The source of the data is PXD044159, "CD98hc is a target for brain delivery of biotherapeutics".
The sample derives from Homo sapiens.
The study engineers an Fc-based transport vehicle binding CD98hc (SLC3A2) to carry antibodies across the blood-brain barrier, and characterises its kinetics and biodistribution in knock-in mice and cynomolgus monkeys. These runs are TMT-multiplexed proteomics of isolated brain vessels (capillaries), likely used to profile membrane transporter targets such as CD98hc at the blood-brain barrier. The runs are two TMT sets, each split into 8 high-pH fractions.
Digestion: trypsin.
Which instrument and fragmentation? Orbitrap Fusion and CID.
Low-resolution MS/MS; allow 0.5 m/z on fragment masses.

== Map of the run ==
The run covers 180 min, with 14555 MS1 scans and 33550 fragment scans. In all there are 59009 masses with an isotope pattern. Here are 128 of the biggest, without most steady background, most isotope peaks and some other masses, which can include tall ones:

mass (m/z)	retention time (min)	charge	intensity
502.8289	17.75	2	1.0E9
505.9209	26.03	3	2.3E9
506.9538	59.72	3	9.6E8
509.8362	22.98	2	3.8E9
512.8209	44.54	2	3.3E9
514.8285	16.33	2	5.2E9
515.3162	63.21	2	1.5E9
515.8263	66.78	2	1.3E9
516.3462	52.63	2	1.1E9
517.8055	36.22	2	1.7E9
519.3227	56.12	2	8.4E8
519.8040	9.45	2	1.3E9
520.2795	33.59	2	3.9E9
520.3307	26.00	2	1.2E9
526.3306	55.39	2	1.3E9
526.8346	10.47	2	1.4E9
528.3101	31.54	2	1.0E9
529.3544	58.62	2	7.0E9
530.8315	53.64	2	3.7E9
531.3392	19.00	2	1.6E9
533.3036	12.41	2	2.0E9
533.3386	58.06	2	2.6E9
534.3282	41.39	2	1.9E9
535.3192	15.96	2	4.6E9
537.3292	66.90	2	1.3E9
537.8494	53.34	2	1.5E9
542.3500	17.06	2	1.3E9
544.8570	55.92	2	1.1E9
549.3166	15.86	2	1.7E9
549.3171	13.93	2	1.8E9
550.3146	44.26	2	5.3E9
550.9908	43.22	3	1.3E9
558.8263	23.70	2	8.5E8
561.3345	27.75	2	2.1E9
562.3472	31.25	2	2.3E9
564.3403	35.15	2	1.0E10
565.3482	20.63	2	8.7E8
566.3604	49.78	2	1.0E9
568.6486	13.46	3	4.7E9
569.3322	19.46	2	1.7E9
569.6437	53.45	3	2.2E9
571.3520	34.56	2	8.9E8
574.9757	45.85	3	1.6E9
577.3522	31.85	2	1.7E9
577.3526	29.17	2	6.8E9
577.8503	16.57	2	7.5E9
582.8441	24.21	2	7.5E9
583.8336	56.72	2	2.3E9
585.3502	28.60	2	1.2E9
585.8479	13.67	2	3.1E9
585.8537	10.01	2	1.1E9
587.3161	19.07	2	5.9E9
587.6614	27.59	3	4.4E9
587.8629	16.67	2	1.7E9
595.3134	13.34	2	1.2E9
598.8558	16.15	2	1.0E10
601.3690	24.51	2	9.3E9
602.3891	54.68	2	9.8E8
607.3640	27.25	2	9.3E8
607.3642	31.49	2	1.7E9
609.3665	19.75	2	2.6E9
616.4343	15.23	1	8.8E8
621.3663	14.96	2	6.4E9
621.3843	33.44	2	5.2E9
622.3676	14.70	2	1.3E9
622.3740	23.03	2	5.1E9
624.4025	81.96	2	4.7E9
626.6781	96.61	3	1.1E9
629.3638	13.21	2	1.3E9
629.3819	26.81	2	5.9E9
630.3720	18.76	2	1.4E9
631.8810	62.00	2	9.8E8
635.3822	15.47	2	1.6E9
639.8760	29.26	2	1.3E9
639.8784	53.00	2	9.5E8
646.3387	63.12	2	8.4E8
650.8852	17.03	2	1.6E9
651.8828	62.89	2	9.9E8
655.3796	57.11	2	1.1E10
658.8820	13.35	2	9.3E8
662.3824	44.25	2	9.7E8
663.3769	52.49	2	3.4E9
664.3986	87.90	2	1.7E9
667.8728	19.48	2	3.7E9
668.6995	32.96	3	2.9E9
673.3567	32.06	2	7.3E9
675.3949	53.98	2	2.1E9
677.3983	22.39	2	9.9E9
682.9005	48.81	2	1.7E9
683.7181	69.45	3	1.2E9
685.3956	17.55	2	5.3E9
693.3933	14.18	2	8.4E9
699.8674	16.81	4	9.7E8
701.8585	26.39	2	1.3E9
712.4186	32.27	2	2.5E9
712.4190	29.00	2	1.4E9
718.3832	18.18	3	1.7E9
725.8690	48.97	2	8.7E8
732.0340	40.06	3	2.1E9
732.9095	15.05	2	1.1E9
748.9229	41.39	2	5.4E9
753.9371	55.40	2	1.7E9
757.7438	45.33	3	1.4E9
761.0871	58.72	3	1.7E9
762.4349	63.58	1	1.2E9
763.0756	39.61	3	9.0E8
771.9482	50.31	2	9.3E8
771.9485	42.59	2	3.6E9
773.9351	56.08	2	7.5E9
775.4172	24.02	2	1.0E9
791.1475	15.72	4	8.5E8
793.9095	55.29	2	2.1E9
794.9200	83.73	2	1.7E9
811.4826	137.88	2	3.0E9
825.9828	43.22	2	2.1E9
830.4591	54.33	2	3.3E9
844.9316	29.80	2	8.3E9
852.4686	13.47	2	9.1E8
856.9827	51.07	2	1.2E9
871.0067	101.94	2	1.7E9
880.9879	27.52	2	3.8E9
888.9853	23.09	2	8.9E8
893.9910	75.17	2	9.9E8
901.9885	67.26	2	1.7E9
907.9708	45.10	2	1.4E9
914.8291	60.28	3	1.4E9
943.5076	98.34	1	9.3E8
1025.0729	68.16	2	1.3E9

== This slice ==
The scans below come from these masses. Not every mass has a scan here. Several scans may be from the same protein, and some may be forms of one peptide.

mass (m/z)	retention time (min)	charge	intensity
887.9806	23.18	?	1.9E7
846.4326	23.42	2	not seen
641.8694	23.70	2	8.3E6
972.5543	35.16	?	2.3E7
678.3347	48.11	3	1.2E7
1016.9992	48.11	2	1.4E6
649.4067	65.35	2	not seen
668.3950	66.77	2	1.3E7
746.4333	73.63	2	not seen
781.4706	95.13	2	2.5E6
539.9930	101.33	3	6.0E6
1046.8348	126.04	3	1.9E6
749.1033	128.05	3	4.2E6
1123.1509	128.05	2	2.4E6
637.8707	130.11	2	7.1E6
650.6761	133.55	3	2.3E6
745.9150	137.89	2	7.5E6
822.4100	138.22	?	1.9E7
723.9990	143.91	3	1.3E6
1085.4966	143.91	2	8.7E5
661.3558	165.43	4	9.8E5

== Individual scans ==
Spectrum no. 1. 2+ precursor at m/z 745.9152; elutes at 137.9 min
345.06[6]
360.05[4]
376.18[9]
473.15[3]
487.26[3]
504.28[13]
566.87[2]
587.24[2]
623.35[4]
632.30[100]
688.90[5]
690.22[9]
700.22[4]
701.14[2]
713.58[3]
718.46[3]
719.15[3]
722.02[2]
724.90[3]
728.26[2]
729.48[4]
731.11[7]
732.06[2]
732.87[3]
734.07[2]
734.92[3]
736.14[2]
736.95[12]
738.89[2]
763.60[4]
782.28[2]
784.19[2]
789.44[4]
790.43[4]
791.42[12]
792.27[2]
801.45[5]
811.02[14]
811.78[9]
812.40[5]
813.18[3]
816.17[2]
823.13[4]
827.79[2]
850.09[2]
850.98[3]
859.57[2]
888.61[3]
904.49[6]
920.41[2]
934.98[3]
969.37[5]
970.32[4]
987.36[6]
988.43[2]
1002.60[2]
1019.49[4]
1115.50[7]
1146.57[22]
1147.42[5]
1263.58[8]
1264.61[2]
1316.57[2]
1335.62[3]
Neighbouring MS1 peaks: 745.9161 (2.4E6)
Assigned peaks:
  376.18 y1
  504.28 y2
  690.22 y3
  791.42 y4
  904.49 y5
  1019.49 y6
  1263.58 y8
  632.30 y8++
  688.90 y9++
  587.24 b5
  700.22 b6
  801.45 b7
  987.36 b8
  1115.50 b9
  487.26 y2-NH3
  969.37 b8-H2O
  736.95 parent-H2O++
  701.14 b6 13C
  792.27 y4 13C
  988.43 b8 13C
  1264.61 y8 13C
First choice: NLPFDLTWQK(+229.16), probability 0.99
Protein: Myelin expression factor 2 (MYEF2, Q9P2K5)

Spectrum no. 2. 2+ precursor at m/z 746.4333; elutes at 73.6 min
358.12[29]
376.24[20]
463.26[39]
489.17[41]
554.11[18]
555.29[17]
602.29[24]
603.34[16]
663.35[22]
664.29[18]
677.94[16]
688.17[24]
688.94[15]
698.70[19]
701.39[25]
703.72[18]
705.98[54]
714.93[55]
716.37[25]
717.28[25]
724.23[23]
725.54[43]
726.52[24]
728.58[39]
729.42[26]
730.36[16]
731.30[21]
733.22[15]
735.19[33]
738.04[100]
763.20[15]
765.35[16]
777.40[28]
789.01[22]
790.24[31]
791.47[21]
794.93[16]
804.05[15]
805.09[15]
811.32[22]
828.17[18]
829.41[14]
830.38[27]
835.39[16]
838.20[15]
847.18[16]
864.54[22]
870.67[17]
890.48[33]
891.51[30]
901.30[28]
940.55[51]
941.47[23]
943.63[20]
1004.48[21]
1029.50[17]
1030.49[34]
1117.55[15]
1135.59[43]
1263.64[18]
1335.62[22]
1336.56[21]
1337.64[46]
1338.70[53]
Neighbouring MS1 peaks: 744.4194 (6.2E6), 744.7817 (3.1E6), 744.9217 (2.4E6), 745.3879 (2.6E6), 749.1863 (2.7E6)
Assigned peaks:
  376.24 y1
  463.26 y2
  663.35 y4
  890.48 y6
  358.12 b1
  489.17 b2
  602.29 b3
  716.37 b4
  1029.50 b7
  1117.55 y8-NH3
First choice: (+229.16)-QMINLAESK(+229.16), probability 0.99
Protein: MORC family CW-type zinc finger protein 3 (MORC3, Q14149)

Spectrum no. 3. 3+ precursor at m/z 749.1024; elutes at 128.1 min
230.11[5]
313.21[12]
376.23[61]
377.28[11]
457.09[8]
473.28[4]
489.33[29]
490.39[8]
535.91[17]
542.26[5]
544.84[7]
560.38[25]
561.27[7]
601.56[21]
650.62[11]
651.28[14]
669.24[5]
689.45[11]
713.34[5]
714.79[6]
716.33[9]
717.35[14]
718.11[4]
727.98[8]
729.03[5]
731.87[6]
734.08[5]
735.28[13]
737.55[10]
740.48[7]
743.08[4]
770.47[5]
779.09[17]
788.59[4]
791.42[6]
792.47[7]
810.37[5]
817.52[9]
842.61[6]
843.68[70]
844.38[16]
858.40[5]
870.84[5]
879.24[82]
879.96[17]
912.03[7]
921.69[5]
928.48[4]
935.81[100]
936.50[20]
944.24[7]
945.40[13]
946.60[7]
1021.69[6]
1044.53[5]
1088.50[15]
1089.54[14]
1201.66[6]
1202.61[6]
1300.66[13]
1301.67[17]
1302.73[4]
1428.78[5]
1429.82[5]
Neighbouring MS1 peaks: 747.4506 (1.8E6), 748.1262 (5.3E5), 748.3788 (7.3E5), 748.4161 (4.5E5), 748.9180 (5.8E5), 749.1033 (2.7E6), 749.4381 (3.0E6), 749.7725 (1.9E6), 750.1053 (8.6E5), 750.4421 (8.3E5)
Assigned peaks:
  376.23 y1
  489.33 y2
  560.38 y3
  689.45 y4
  817.52 y5
  945.40 y6
  473.28 y6++
  1044.53 y7
  727.98 y11++
  791.42 b6
  1088.50 b9
  544.84 b9++
  1201.66 b10
  601.56 b10++
  1300.66 b11
  651.28 b11++
  1428.78 b12
  714.79 b12++
  779.09 b13++
  843.68 b14++
  879.24 b15++
  935.81 b16++
  542.26 y3-H2O
  928.48 y6-NH3
  716.33 b5-H2O
  717.35 b5-NH3
  535.91 b9-H2O++
  743.08 parent-H2O+++
  377.28 y1 13C
  490.39 y2 13C
  561.27 y3 13C
  1429.82 b12 13C
First choice: (+229.16)-LGGNYGPTVLVQQEALK(+229.16), probability 0.99
Protein: Branched-chain-amino-acid aminotransferase, mitochondrial (BCAT2, O15382)

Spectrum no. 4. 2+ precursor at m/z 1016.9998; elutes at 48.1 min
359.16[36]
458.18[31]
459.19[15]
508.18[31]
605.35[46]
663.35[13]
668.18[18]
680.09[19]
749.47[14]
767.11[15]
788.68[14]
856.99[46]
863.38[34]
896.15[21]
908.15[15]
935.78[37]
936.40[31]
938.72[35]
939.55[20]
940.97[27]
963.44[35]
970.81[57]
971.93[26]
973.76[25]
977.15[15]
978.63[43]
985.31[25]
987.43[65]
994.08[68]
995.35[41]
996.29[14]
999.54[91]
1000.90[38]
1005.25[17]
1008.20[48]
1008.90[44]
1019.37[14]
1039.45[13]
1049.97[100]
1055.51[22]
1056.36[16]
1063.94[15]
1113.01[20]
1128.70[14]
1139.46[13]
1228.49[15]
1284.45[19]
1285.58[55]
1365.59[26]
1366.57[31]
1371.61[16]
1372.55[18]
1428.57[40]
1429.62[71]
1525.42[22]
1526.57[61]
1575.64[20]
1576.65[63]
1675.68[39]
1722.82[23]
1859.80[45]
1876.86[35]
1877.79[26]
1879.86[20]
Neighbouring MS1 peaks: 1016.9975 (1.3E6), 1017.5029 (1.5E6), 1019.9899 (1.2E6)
Assigned peaks:
  508.18 y4
  668.18 y5
  767.11 y6
  1055.51 y8
  1284.45 y11
  1371.61 y12
  1428.57 y13
  1575.64 y14
  359.16 b1
  458.18 b2
  605.35 b3
  749.47 b5
  978.63 b8
  1365.59 b11
  1008.20 parent-H2O++
  1008.90 parent-NH3++
  1056.36 y8 13C
First choice: (+229.16)-EVFGSGTAC(+57.02)QVC(+57.02)PVHR, probability 0.99
Protein: Branched-chain-amino-acid aminotransferase, mitochondrial (BCAT2, O15382)

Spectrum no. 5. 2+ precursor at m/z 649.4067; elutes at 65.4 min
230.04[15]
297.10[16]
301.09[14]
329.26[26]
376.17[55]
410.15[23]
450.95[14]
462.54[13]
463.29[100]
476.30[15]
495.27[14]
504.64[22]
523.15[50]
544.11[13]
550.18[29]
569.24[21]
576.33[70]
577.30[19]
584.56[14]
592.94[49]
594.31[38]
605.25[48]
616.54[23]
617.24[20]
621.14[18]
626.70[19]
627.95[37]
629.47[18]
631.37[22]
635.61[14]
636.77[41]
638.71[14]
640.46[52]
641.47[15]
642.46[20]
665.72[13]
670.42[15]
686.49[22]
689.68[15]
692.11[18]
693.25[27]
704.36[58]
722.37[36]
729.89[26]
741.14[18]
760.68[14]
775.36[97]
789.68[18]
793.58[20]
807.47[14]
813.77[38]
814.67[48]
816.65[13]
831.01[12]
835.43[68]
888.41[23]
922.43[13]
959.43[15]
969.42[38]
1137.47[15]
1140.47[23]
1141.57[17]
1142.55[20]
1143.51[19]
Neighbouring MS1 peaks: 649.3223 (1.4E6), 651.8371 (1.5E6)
Assigned peaks:
  376.17 y1
  463.29 y2
  576.33 y3
  704.36 y4
  775.36 y5
  888.41 y6
  959.43 y7
  592.94 y9++
  410.15 b4
  523.15 b5
  594.31 b6
  722.37 b7
  835.43 b8
  922.43 b9
  495.27 a5
  807.47 a8
  640.46 parent-H2O++
First choice: IPQAIAQLSK(+229.16), probability 0.99
Protein: NADH dehydrogenase [ubiquinone] 1 alpha subcomplex subunit 9, mitochondrial (NDUFA9, Q16795)

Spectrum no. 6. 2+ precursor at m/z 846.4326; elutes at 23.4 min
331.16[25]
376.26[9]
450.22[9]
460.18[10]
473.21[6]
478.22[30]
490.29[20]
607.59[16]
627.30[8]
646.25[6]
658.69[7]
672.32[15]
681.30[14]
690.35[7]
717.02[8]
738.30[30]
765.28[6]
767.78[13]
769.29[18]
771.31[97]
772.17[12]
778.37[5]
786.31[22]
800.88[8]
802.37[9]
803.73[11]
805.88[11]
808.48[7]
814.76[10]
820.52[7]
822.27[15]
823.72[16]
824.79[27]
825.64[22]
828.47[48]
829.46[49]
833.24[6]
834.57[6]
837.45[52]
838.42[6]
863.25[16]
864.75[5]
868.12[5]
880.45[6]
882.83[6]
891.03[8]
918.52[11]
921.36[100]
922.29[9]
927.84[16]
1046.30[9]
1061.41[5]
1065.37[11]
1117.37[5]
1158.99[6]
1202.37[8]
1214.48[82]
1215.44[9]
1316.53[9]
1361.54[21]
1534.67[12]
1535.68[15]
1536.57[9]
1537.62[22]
Assigned peaks:
  376.26 y1
  490.29 y2
  627.30 y3
  771.31 y5
  1046.30 y7
  1117.37 y8
  1214.48 y9
  1361.54 y10
  681.30 y10++
  331.16 b1
  478.22 b2
  646.25 b4
  921.36 b6
  1065.37 b8
  1202.37 b9
  1316.53 b10
  658.69 b10++
  473.21 y2-NH3
  672.32 y10-H2O++
  460.18 b2-H2O
  450.22 a2
  778.37 a5
  837.45 parent-H2O++
  772.17 y5 13C
  922.29 b6 13C
  1215.44 y9 13C
First choice: (+229.16)-TFPAC(+57.02)DGSHNK(+229.16), probability 0.99
Protein: CDGSH iron-sulfur domain-containing protein 2 (CISD2, Q8N5K1)

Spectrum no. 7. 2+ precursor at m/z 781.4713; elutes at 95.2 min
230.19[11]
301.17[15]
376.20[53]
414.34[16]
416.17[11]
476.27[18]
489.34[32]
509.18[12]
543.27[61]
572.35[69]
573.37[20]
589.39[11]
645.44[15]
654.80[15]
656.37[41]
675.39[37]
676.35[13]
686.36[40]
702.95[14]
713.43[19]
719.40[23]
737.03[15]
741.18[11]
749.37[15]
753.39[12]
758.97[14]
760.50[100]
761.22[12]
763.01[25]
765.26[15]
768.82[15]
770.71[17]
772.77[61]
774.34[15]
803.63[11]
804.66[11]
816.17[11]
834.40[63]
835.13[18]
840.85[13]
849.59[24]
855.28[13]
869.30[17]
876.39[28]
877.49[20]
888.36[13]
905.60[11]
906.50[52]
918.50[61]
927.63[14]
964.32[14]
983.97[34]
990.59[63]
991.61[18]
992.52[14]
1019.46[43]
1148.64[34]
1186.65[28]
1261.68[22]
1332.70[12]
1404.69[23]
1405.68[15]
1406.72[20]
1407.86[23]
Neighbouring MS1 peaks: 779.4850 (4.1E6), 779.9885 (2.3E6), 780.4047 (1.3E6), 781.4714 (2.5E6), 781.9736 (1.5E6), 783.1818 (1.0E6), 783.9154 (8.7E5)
Assigned peaks:
  376.20 y1
  572.35 y3
  686.36 y4
  849.59 y5
  906.50 y6
  1019.46 y7
  1148.64 y8
  1261.68 y9
  301.17 b1
  414.34 b2
  543.27 b3
  656.37 b4
  713.43 b5
  876.39 b6
  990.59 b7
  1186.65 b9
  772.77 parent-H2O++
  573.37 y3 13C
  877.49 b6 13C
  991.61 b7 13C
First choice: (+229.16)-AIELGYNPVK(+229.16), probability 0.99
Protein: Molybdenum cofactor biosynthesis protein 1 (MOCS1, Q9NZB8)

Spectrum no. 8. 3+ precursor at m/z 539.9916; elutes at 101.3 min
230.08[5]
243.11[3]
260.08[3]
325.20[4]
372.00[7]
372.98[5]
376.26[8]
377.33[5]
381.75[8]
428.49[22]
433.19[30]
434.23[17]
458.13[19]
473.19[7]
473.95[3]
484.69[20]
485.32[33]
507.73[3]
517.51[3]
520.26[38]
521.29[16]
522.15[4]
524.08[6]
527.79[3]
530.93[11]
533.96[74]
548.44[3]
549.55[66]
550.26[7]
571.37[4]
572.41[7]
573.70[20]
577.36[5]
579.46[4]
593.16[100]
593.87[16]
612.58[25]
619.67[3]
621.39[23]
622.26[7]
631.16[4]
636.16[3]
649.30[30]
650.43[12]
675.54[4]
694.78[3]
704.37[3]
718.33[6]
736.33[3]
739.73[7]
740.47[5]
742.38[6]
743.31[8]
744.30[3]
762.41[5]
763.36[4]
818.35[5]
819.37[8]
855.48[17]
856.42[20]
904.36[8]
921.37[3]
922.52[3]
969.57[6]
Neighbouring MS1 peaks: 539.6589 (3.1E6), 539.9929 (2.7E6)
Assigned peaks:
  376.26 y1
  433.19 y2
  520.26 y3
  649.30 y4
  762.41 y5
  381.75 y5++
  743.31 b4
  856.42 b5
  428.49 b5++
  969.57 b6
  485.32 b6++
  549.55 b7++
  593.16 b8++
  533.96 parent-H2O+++
  521.29 y3 13C
  650.43 y4 13C
  744.30 b4 13C
First choice: (+229.16)-RIDELIESGK(+229.16), probability 0.90 or (+229.16)-EVVNAIIESGK(+229.16) with an M+1 precursor, probability 0.10
The evidence is split between these peptides.
Protein: N-lysine methyltransferase KMT5A (KMT5A, Q9NQR1)

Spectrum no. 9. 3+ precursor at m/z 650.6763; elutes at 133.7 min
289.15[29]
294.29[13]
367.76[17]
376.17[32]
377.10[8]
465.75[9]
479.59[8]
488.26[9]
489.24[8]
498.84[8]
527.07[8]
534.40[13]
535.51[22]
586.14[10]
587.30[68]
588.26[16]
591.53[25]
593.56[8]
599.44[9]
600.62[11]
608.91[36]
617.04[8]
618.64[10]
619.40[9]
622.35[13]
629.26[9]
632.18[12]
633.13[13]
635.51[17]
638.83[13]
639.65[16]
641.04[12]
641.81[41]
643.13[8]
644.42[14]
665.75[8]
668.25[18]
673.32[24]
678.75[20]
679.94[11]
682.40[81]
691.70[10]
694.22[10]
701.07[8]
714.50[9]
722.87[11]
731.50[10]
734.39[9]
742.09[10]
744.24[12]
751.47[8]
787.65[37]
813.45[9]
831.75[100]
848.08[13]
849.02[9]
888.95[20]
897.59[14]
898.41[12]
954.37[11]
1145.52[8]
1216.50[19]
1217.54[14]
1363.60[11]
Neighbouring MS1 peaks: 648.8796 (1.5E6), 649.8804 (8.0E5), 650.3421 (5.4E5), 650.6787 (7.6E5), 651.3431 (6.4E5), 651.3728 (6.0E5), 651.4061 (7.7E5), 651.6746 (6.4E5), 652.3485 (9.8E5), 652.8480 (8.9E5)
Assigned peaks:
  376.17 y1
  587.30 y3
  294.29 y3++
  734.39 y4
  367.76 y4++
  897.59 y5
  954.37 y6
  534.40 y7++
  498.84 b9++
  527.07 b10++
  1216.50 b11
  608.91 b11++
  1363.60 b12
  682.40 b12++
  787.65 b14++
  673.32 b12-H2O++
  377.10 y1 13C
  588.26 y3 13C
  1217.54 b11 13C
First choice: HSDELTSLLGYFPNK(+229.16), probability 0.80
Protein: DNA repair protein RAD50 (RAD50, Q92878), if the peptide is right

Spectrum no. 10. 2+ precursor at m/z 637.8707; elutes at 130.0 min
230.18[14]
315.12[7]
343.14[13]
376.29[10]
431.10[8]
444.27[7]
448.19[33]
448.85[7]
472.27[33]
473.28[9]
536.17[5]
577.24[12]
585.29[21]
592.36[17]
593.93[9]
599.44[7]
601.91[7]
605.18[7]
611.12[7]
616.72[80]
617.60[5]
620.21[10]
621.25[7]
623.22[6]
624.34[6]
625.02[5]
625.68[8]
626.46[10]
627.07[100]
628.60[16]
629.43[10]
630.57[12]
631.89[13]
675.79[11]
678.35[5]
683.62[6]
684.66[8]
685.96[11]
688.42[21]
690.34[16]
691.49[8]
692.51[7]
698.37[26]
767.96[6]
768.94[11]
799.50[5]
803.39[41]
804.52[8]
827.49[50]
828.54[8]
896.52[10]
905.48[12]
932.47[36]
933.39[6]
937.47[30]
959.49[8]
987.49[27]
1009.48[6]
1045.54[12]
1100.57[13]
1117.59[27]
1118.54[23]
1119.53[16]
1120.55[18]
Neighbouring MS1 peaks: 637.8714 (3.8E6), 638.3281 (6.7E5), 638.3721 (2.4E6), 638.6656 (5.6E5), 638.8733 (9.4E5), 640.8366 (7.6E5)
Assigned peaks:
  448.19 y3
  577.24 y4
  690.34 y5
  803.39 y6
  932.47 y7
  343.14 b1
  472.27 b2
  585.29 b3
  698.37 b4
  827.49 b5
  987.49 b6
  1100.57 b7
  431.10 y3-NH3
  315.12 a1
  444.27 a2
  799.50 a5
  959.49 a6
  473.28 b2 13C
  691.49 y5 13C
  804.52 y6 13C
  828.54 b5 13C
  933.39 y7 13C
First choice: (+229.16)-LELLEC(+57.02)IR, probability 0.99
Protein: Branched-chain-amino-acid aminotransferase, mitochondrial (BCAT2, O15382)

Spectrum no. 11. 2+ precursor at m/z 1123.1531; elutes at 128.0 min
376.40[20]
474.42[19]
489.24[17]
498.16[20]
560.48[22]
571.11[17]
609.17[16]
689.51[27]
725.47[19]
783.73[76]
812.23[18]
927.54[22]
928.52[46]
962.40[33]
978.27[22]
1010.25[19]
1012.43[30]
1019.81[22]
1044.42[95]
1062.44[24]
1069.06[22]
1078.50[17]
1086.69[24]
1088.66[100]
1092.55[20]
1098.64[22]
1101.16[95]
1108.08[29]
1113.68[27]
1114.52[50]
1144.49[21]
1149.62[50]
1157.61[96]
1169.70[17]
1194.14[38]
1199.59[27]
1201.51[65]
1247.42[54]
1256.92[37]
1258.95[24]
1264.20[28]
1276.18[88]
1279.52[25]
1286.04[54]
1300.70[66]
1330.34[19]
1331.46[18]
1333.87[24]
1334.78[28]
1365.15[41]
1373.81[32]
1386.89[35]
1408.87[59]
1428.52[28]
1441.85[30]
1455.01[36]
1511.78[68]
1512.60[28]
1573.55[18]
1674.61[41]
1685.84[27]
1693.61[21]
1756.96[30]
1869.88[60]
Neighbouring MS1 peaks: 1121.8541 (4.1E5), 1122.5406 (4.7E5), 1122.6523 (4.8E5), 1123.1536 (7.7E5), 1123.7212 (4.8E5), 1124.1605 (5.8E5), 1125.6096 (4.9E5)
The same neutral mass as scan 3, in a different charge state and at about the same time. Recurring here: that scan's b10, b11, b12, y1, y2, y3, y4 and y7.
Assigned peaks:
  376.40 y1
  489.24 y2
  560.48 y3
  689.51 y4
  1044.42 y7
  1157.61 y8
  1256.92 y9
  1455.01 y11
  1511.78 y12
  1674.61 y13
  571.11 b4
  1088.66 b9
  1201.51 b10
  1300.70 b11
  1428.52 b12
  1685.84 b14
  1756.96 b15
  1869.88 b16
  927.54 y6-H2O
  1512.60 y12 13C
First choice: (+229.16)-LGGNYGPTVLVQQEALK(+229.16), probability 0.99
Protein: Branched-chain-amino-acid aminotransferase, mitochondrial (BCAT2, O15382)

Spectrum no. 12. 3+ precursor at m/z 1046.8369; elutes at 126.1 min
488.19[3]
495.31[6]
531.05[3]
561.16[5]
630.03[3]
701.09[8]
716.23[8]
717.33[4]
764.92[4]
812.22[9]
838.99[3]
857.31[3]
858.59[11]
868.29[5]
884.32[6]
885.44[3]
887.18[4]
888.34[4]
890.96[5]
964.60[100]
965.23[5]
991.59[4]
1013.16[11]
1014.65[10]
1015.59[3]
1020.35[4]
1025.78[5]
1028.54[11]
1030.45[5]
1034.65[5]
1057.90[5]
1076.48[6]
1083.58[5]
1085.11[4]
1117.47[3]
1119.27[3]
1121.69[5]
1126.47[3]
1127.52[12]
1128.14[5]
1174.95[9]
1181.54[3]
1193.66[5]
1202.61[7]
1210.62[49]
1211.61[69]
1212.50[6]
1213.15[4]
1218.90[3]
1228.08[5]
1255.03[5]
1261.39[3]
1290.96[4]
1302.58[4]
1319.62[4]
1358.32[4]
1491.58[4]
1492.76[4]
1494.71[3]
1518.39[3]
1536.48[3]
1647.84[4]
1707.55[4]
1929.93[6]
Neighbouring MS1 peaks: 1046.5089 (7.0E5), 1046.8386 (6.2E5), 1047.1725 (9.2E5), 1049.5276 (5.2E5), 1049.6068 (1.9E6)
Assigned peaks:
  1491.58 y12
  838.99 y14++
  964.60 y17++
  1028.54 y19++
  1127.52 y21++
  1083.58 b9
  1647.84 b16
  1319.62 b25++
  858.59 y15-H2O++
  1193.66 b11-H2O
  1210.62 b23-H2O++
  1211.61 b11 or y23++
First choice: (+229.16)-MGQ(+0.98)AVPAPTGAPPGGQPDYSAAWAEYYR, probability 0.30 or (+229.16)-MGQAVPAPTGAPPGGQPDYSAAWAEYYR with an M+1 precursor, probability 0.05
Protein: Far upstream element-binding protein 1 (FUBP1, Q96AE4), if the peptide is right

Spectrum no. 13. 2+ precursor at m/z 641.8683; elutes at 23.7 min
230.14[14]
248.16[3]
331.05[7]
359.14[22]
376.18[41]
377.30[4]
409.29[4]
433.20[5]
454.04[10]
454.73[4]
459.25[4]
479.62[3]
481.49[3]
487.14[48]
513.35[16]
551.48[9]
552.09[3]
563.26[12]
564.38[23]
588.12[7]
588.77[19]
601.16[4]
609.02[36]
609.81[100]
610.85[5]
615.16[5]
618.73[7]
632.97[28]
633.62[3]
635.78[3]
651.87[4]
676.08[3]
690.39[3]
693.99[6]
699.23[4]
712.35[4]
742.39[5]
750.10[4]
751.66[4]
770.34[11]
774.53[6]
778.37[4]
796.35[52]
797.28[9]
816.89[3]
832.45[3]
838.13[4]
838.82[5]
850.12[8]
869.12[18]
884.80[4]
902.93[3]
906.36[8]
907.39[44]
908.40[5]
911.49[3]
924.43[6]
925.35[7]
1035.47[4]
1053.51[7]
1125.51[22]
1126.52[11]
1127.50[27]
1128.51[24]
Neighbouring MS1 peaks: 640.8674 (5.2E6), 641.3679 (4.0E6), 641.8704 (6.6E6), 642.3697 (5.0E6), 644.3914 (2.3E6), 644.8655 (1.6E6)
Assigned peaks: nothing assigned
First choice: no confident match

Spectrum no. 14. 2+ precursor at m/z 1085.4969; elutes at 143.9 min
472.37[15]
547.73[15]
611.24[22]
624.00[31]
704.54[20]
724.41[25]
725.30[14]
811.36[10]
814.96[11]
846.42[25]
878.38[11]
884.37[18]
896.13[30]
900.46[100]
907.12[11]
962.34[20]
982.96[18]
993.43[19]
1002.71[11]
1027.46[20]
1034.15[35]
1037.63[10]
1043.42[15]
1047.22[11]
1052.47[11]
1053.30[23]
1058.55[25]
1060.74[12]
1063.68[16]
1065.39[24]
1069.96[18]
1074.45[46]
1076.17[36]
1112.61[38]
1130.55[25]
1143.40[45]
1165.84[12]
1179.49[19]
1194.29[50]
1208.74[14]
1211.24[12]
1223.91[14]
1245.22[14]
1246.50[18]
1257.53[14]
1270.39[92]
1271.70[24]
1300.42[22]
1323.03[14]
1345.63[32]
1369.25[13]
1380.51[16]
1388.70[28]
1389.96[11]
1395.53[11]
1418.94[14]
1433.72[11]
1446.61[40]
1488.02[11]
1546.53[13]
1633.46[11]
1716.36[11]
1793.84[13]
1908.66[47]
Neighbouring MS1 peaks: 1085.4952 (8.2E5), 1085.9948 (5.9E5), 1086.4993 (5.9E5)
Assigned peaks:
  624.00 y5
  900.46 y7
  1143.40 y10
  1345.63 y12
  1446.61 y13
  611.24 b3
  724.41 b4
  896.13 b6
  1027.46 b7
  1270.39 b10
  1433.72 b11
  1546.53 b12
  1793.84 b14
  1908.66 b15
  1257.53 y11-NH3
  878.38 b6-H2O
  1076.17 parent-H2O++
  725.30 b4 13C
First choice: (+229.16)-MSYLTAMGADYLSC(+57.02)DSR, probability 0.99
Protein: Tight junction protein 2 (TJP2, Q9UDY2)

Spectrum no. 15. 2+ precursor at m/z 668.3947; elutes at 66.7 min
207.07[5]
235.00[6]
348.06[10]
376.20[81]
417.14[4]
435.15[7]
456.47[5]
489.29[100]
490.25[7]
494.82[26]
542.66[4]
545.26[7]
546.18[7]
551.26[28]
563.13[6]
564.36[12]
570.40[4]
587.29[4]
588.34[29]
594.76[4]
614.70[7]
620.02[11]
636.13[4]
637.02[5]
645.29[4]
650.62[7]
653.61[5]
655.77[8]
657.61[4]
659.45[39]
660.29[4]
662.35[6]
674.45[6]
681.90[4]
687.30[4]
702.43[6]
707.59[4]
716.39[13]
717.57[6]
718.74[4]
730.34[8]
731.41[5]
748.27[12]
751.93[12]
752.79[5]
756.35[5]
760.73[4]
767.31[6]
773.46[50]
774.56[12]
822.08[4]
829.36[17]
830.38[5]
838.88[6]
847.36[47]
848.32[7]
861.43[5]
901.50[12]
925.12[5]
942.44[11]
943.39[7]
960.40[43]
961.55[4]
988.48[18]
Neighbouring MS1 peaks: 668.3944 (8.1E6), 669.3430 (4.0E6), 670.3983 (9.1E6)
Assigned peaks:
  376.20 y1
  489.29 y2
  588.34 y3
  716.39 y4
  773.46 y5
  901.50 y6
  988.48 y7
  494.82 y7++
  551.26 y8++
  235.00 b2
  348.06 b3
  435.15 b4
  563.13 b5
  748.27 b7
  847.36 b8
  960.40 b9
  570.40 y3-H2O
  756.35 y5-NH3
  417.14 b4-H2O
  545.26 b5-H2O
  730.34 b7-H2O
  829.36 b8-H2O
  942.44 b9-H2O
  207.07 a2
  659.45 parent-H2O++
  490.25 y2 13C
  717.57 y4 13C
  774.56 y5 13C
  848.32 b8 13C
  961.55 b9 13C
First choice: SFLSQGQVLK(+229.16), probability 0.99
Protein: ATP synthase peripheral stalk subunit OSCP, mitochondrial (ATP5PO, P48047)

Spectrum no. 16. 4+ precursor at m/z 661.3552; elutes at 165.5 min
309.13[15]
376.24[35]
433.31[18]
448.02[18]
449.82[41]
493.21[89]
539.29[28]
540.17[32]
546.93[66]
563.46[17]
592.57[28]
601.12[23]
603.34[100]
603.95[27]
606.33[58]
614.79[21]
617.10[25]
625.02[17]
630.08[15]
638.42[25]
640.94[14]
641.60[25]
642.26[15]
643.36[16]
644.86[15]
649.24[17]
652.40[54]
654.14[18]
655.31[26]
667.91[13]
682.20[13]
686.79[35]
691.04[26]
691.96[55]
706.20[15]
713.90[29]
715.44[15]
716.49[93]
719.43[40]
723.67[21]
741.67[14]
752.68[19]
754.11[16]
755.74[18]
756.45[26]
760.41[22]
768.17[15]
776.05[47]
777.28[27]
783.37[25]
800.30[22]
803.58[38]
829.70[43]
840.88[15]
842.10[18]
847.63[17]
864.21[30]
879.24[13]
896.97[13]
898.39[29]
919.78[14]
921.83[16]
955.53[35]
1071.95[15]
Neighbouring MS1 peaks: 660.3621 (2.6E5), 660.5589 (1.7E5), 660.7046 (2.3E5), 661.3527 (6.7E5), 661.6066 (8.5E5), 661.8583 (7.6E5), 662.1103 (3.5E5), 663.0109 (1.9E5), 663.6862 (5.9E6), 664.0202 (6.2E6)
Assigned peaks:
  898.39 y8
  449.82 y8++
  493.21 y9++
  606.33 y11++
  719.43 y13++
  776.05 y14++
  667.91 y18+++
  642.26 b4
  955.53 b7
  546.93 b8++
  603.34 b9++
  716.49 b11++
  829.70 b13++
  921.83 b15++
  783.37 y7-H2O
  864.21 b14-H2O++
First choice: (+229.16)-ISPDTVLHLILPESPGSHEESR, probability 0.90
Protein: E3 ubiquitin-protein ligase RNF213 (RNF213, Q63HN8)

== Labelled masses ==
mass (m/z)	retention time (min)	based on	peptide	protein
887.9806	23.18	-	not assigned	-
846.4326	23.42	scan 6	(+229.16)-TFPAC(+57.02)DGSHNK(+229.16)	CISD2
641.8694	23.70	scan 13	not assigned	-
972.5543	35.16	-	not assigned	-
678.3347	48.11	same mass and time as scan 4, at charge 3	(+229.16)-EVFGSGTAC(+57.02)QVC(+57.02)PVHR	BCAT2
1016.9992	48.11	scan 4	(+229.16)-EVFGSGTAC(+57.02)QVC(+57.02)PVHR	BCAT2
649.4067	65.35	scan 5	IPQAIAQLSK(+229.16)	NDUFA9
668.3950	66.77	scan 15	SFLSQGQVLK(+229.16)	ATP5PO
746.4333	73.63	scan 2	(+229.16)-QMINLAESK(+229.16)	MORC3
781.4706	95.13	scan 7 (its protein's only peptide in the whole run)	(+229.16)-AIELGYNPVK(+229.16)	MOCS1 (rests on one peptide)
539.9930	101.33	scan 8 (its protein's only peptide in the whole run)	(+229.16)-RIDELIESGK(+229.16)	KMT5A (rests on one peptide)
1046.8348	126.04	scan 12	(+229.16)-MGQ(+0.98)AVPAPTGAPPGGQPDYSAAWAEYYR (only a guess)	FUBP1, if the peptide is right
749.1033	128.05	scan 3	(+229.16)-LGGNYGPTVLVQQEALK(+229.16)	BCAT2
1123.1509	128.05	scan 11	(+229.16)-LGGNYGPTVLVQQEALK(+229.16)	BCAT2
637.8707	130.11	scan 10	(+229.16)-LELLEC(+57.02)IR	BCAT2
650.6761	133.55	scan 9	HSDELTSLLGYFPNK(+229.16) (uncertain)	RAD50, if the peptide is right
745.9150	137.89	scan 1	NLPFDLTWQK(+229.16)	MYEF2
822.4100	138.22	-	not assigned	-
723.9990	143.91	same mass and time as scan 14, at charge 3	(+229.16)-MSYLTAMGADYLSC(+57.02)DSR	TJP2
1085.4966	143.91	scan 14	(+229.16)-MSYLTAMGADYLSC(+57.02)DSR	TJP2
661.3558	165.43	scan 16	(+229.16)-ISPDTVLHLILPESPGSHEESR	RNF213

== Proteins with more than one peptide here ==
- Scans 3, 4, 10 and 11: 3 peptides of Branched-chain-amino-acid aminotransferase, mitochondrial (BCAT2, O15382). These scans cover residues 142-149, 230-246 and 334-349 of its 392 residues.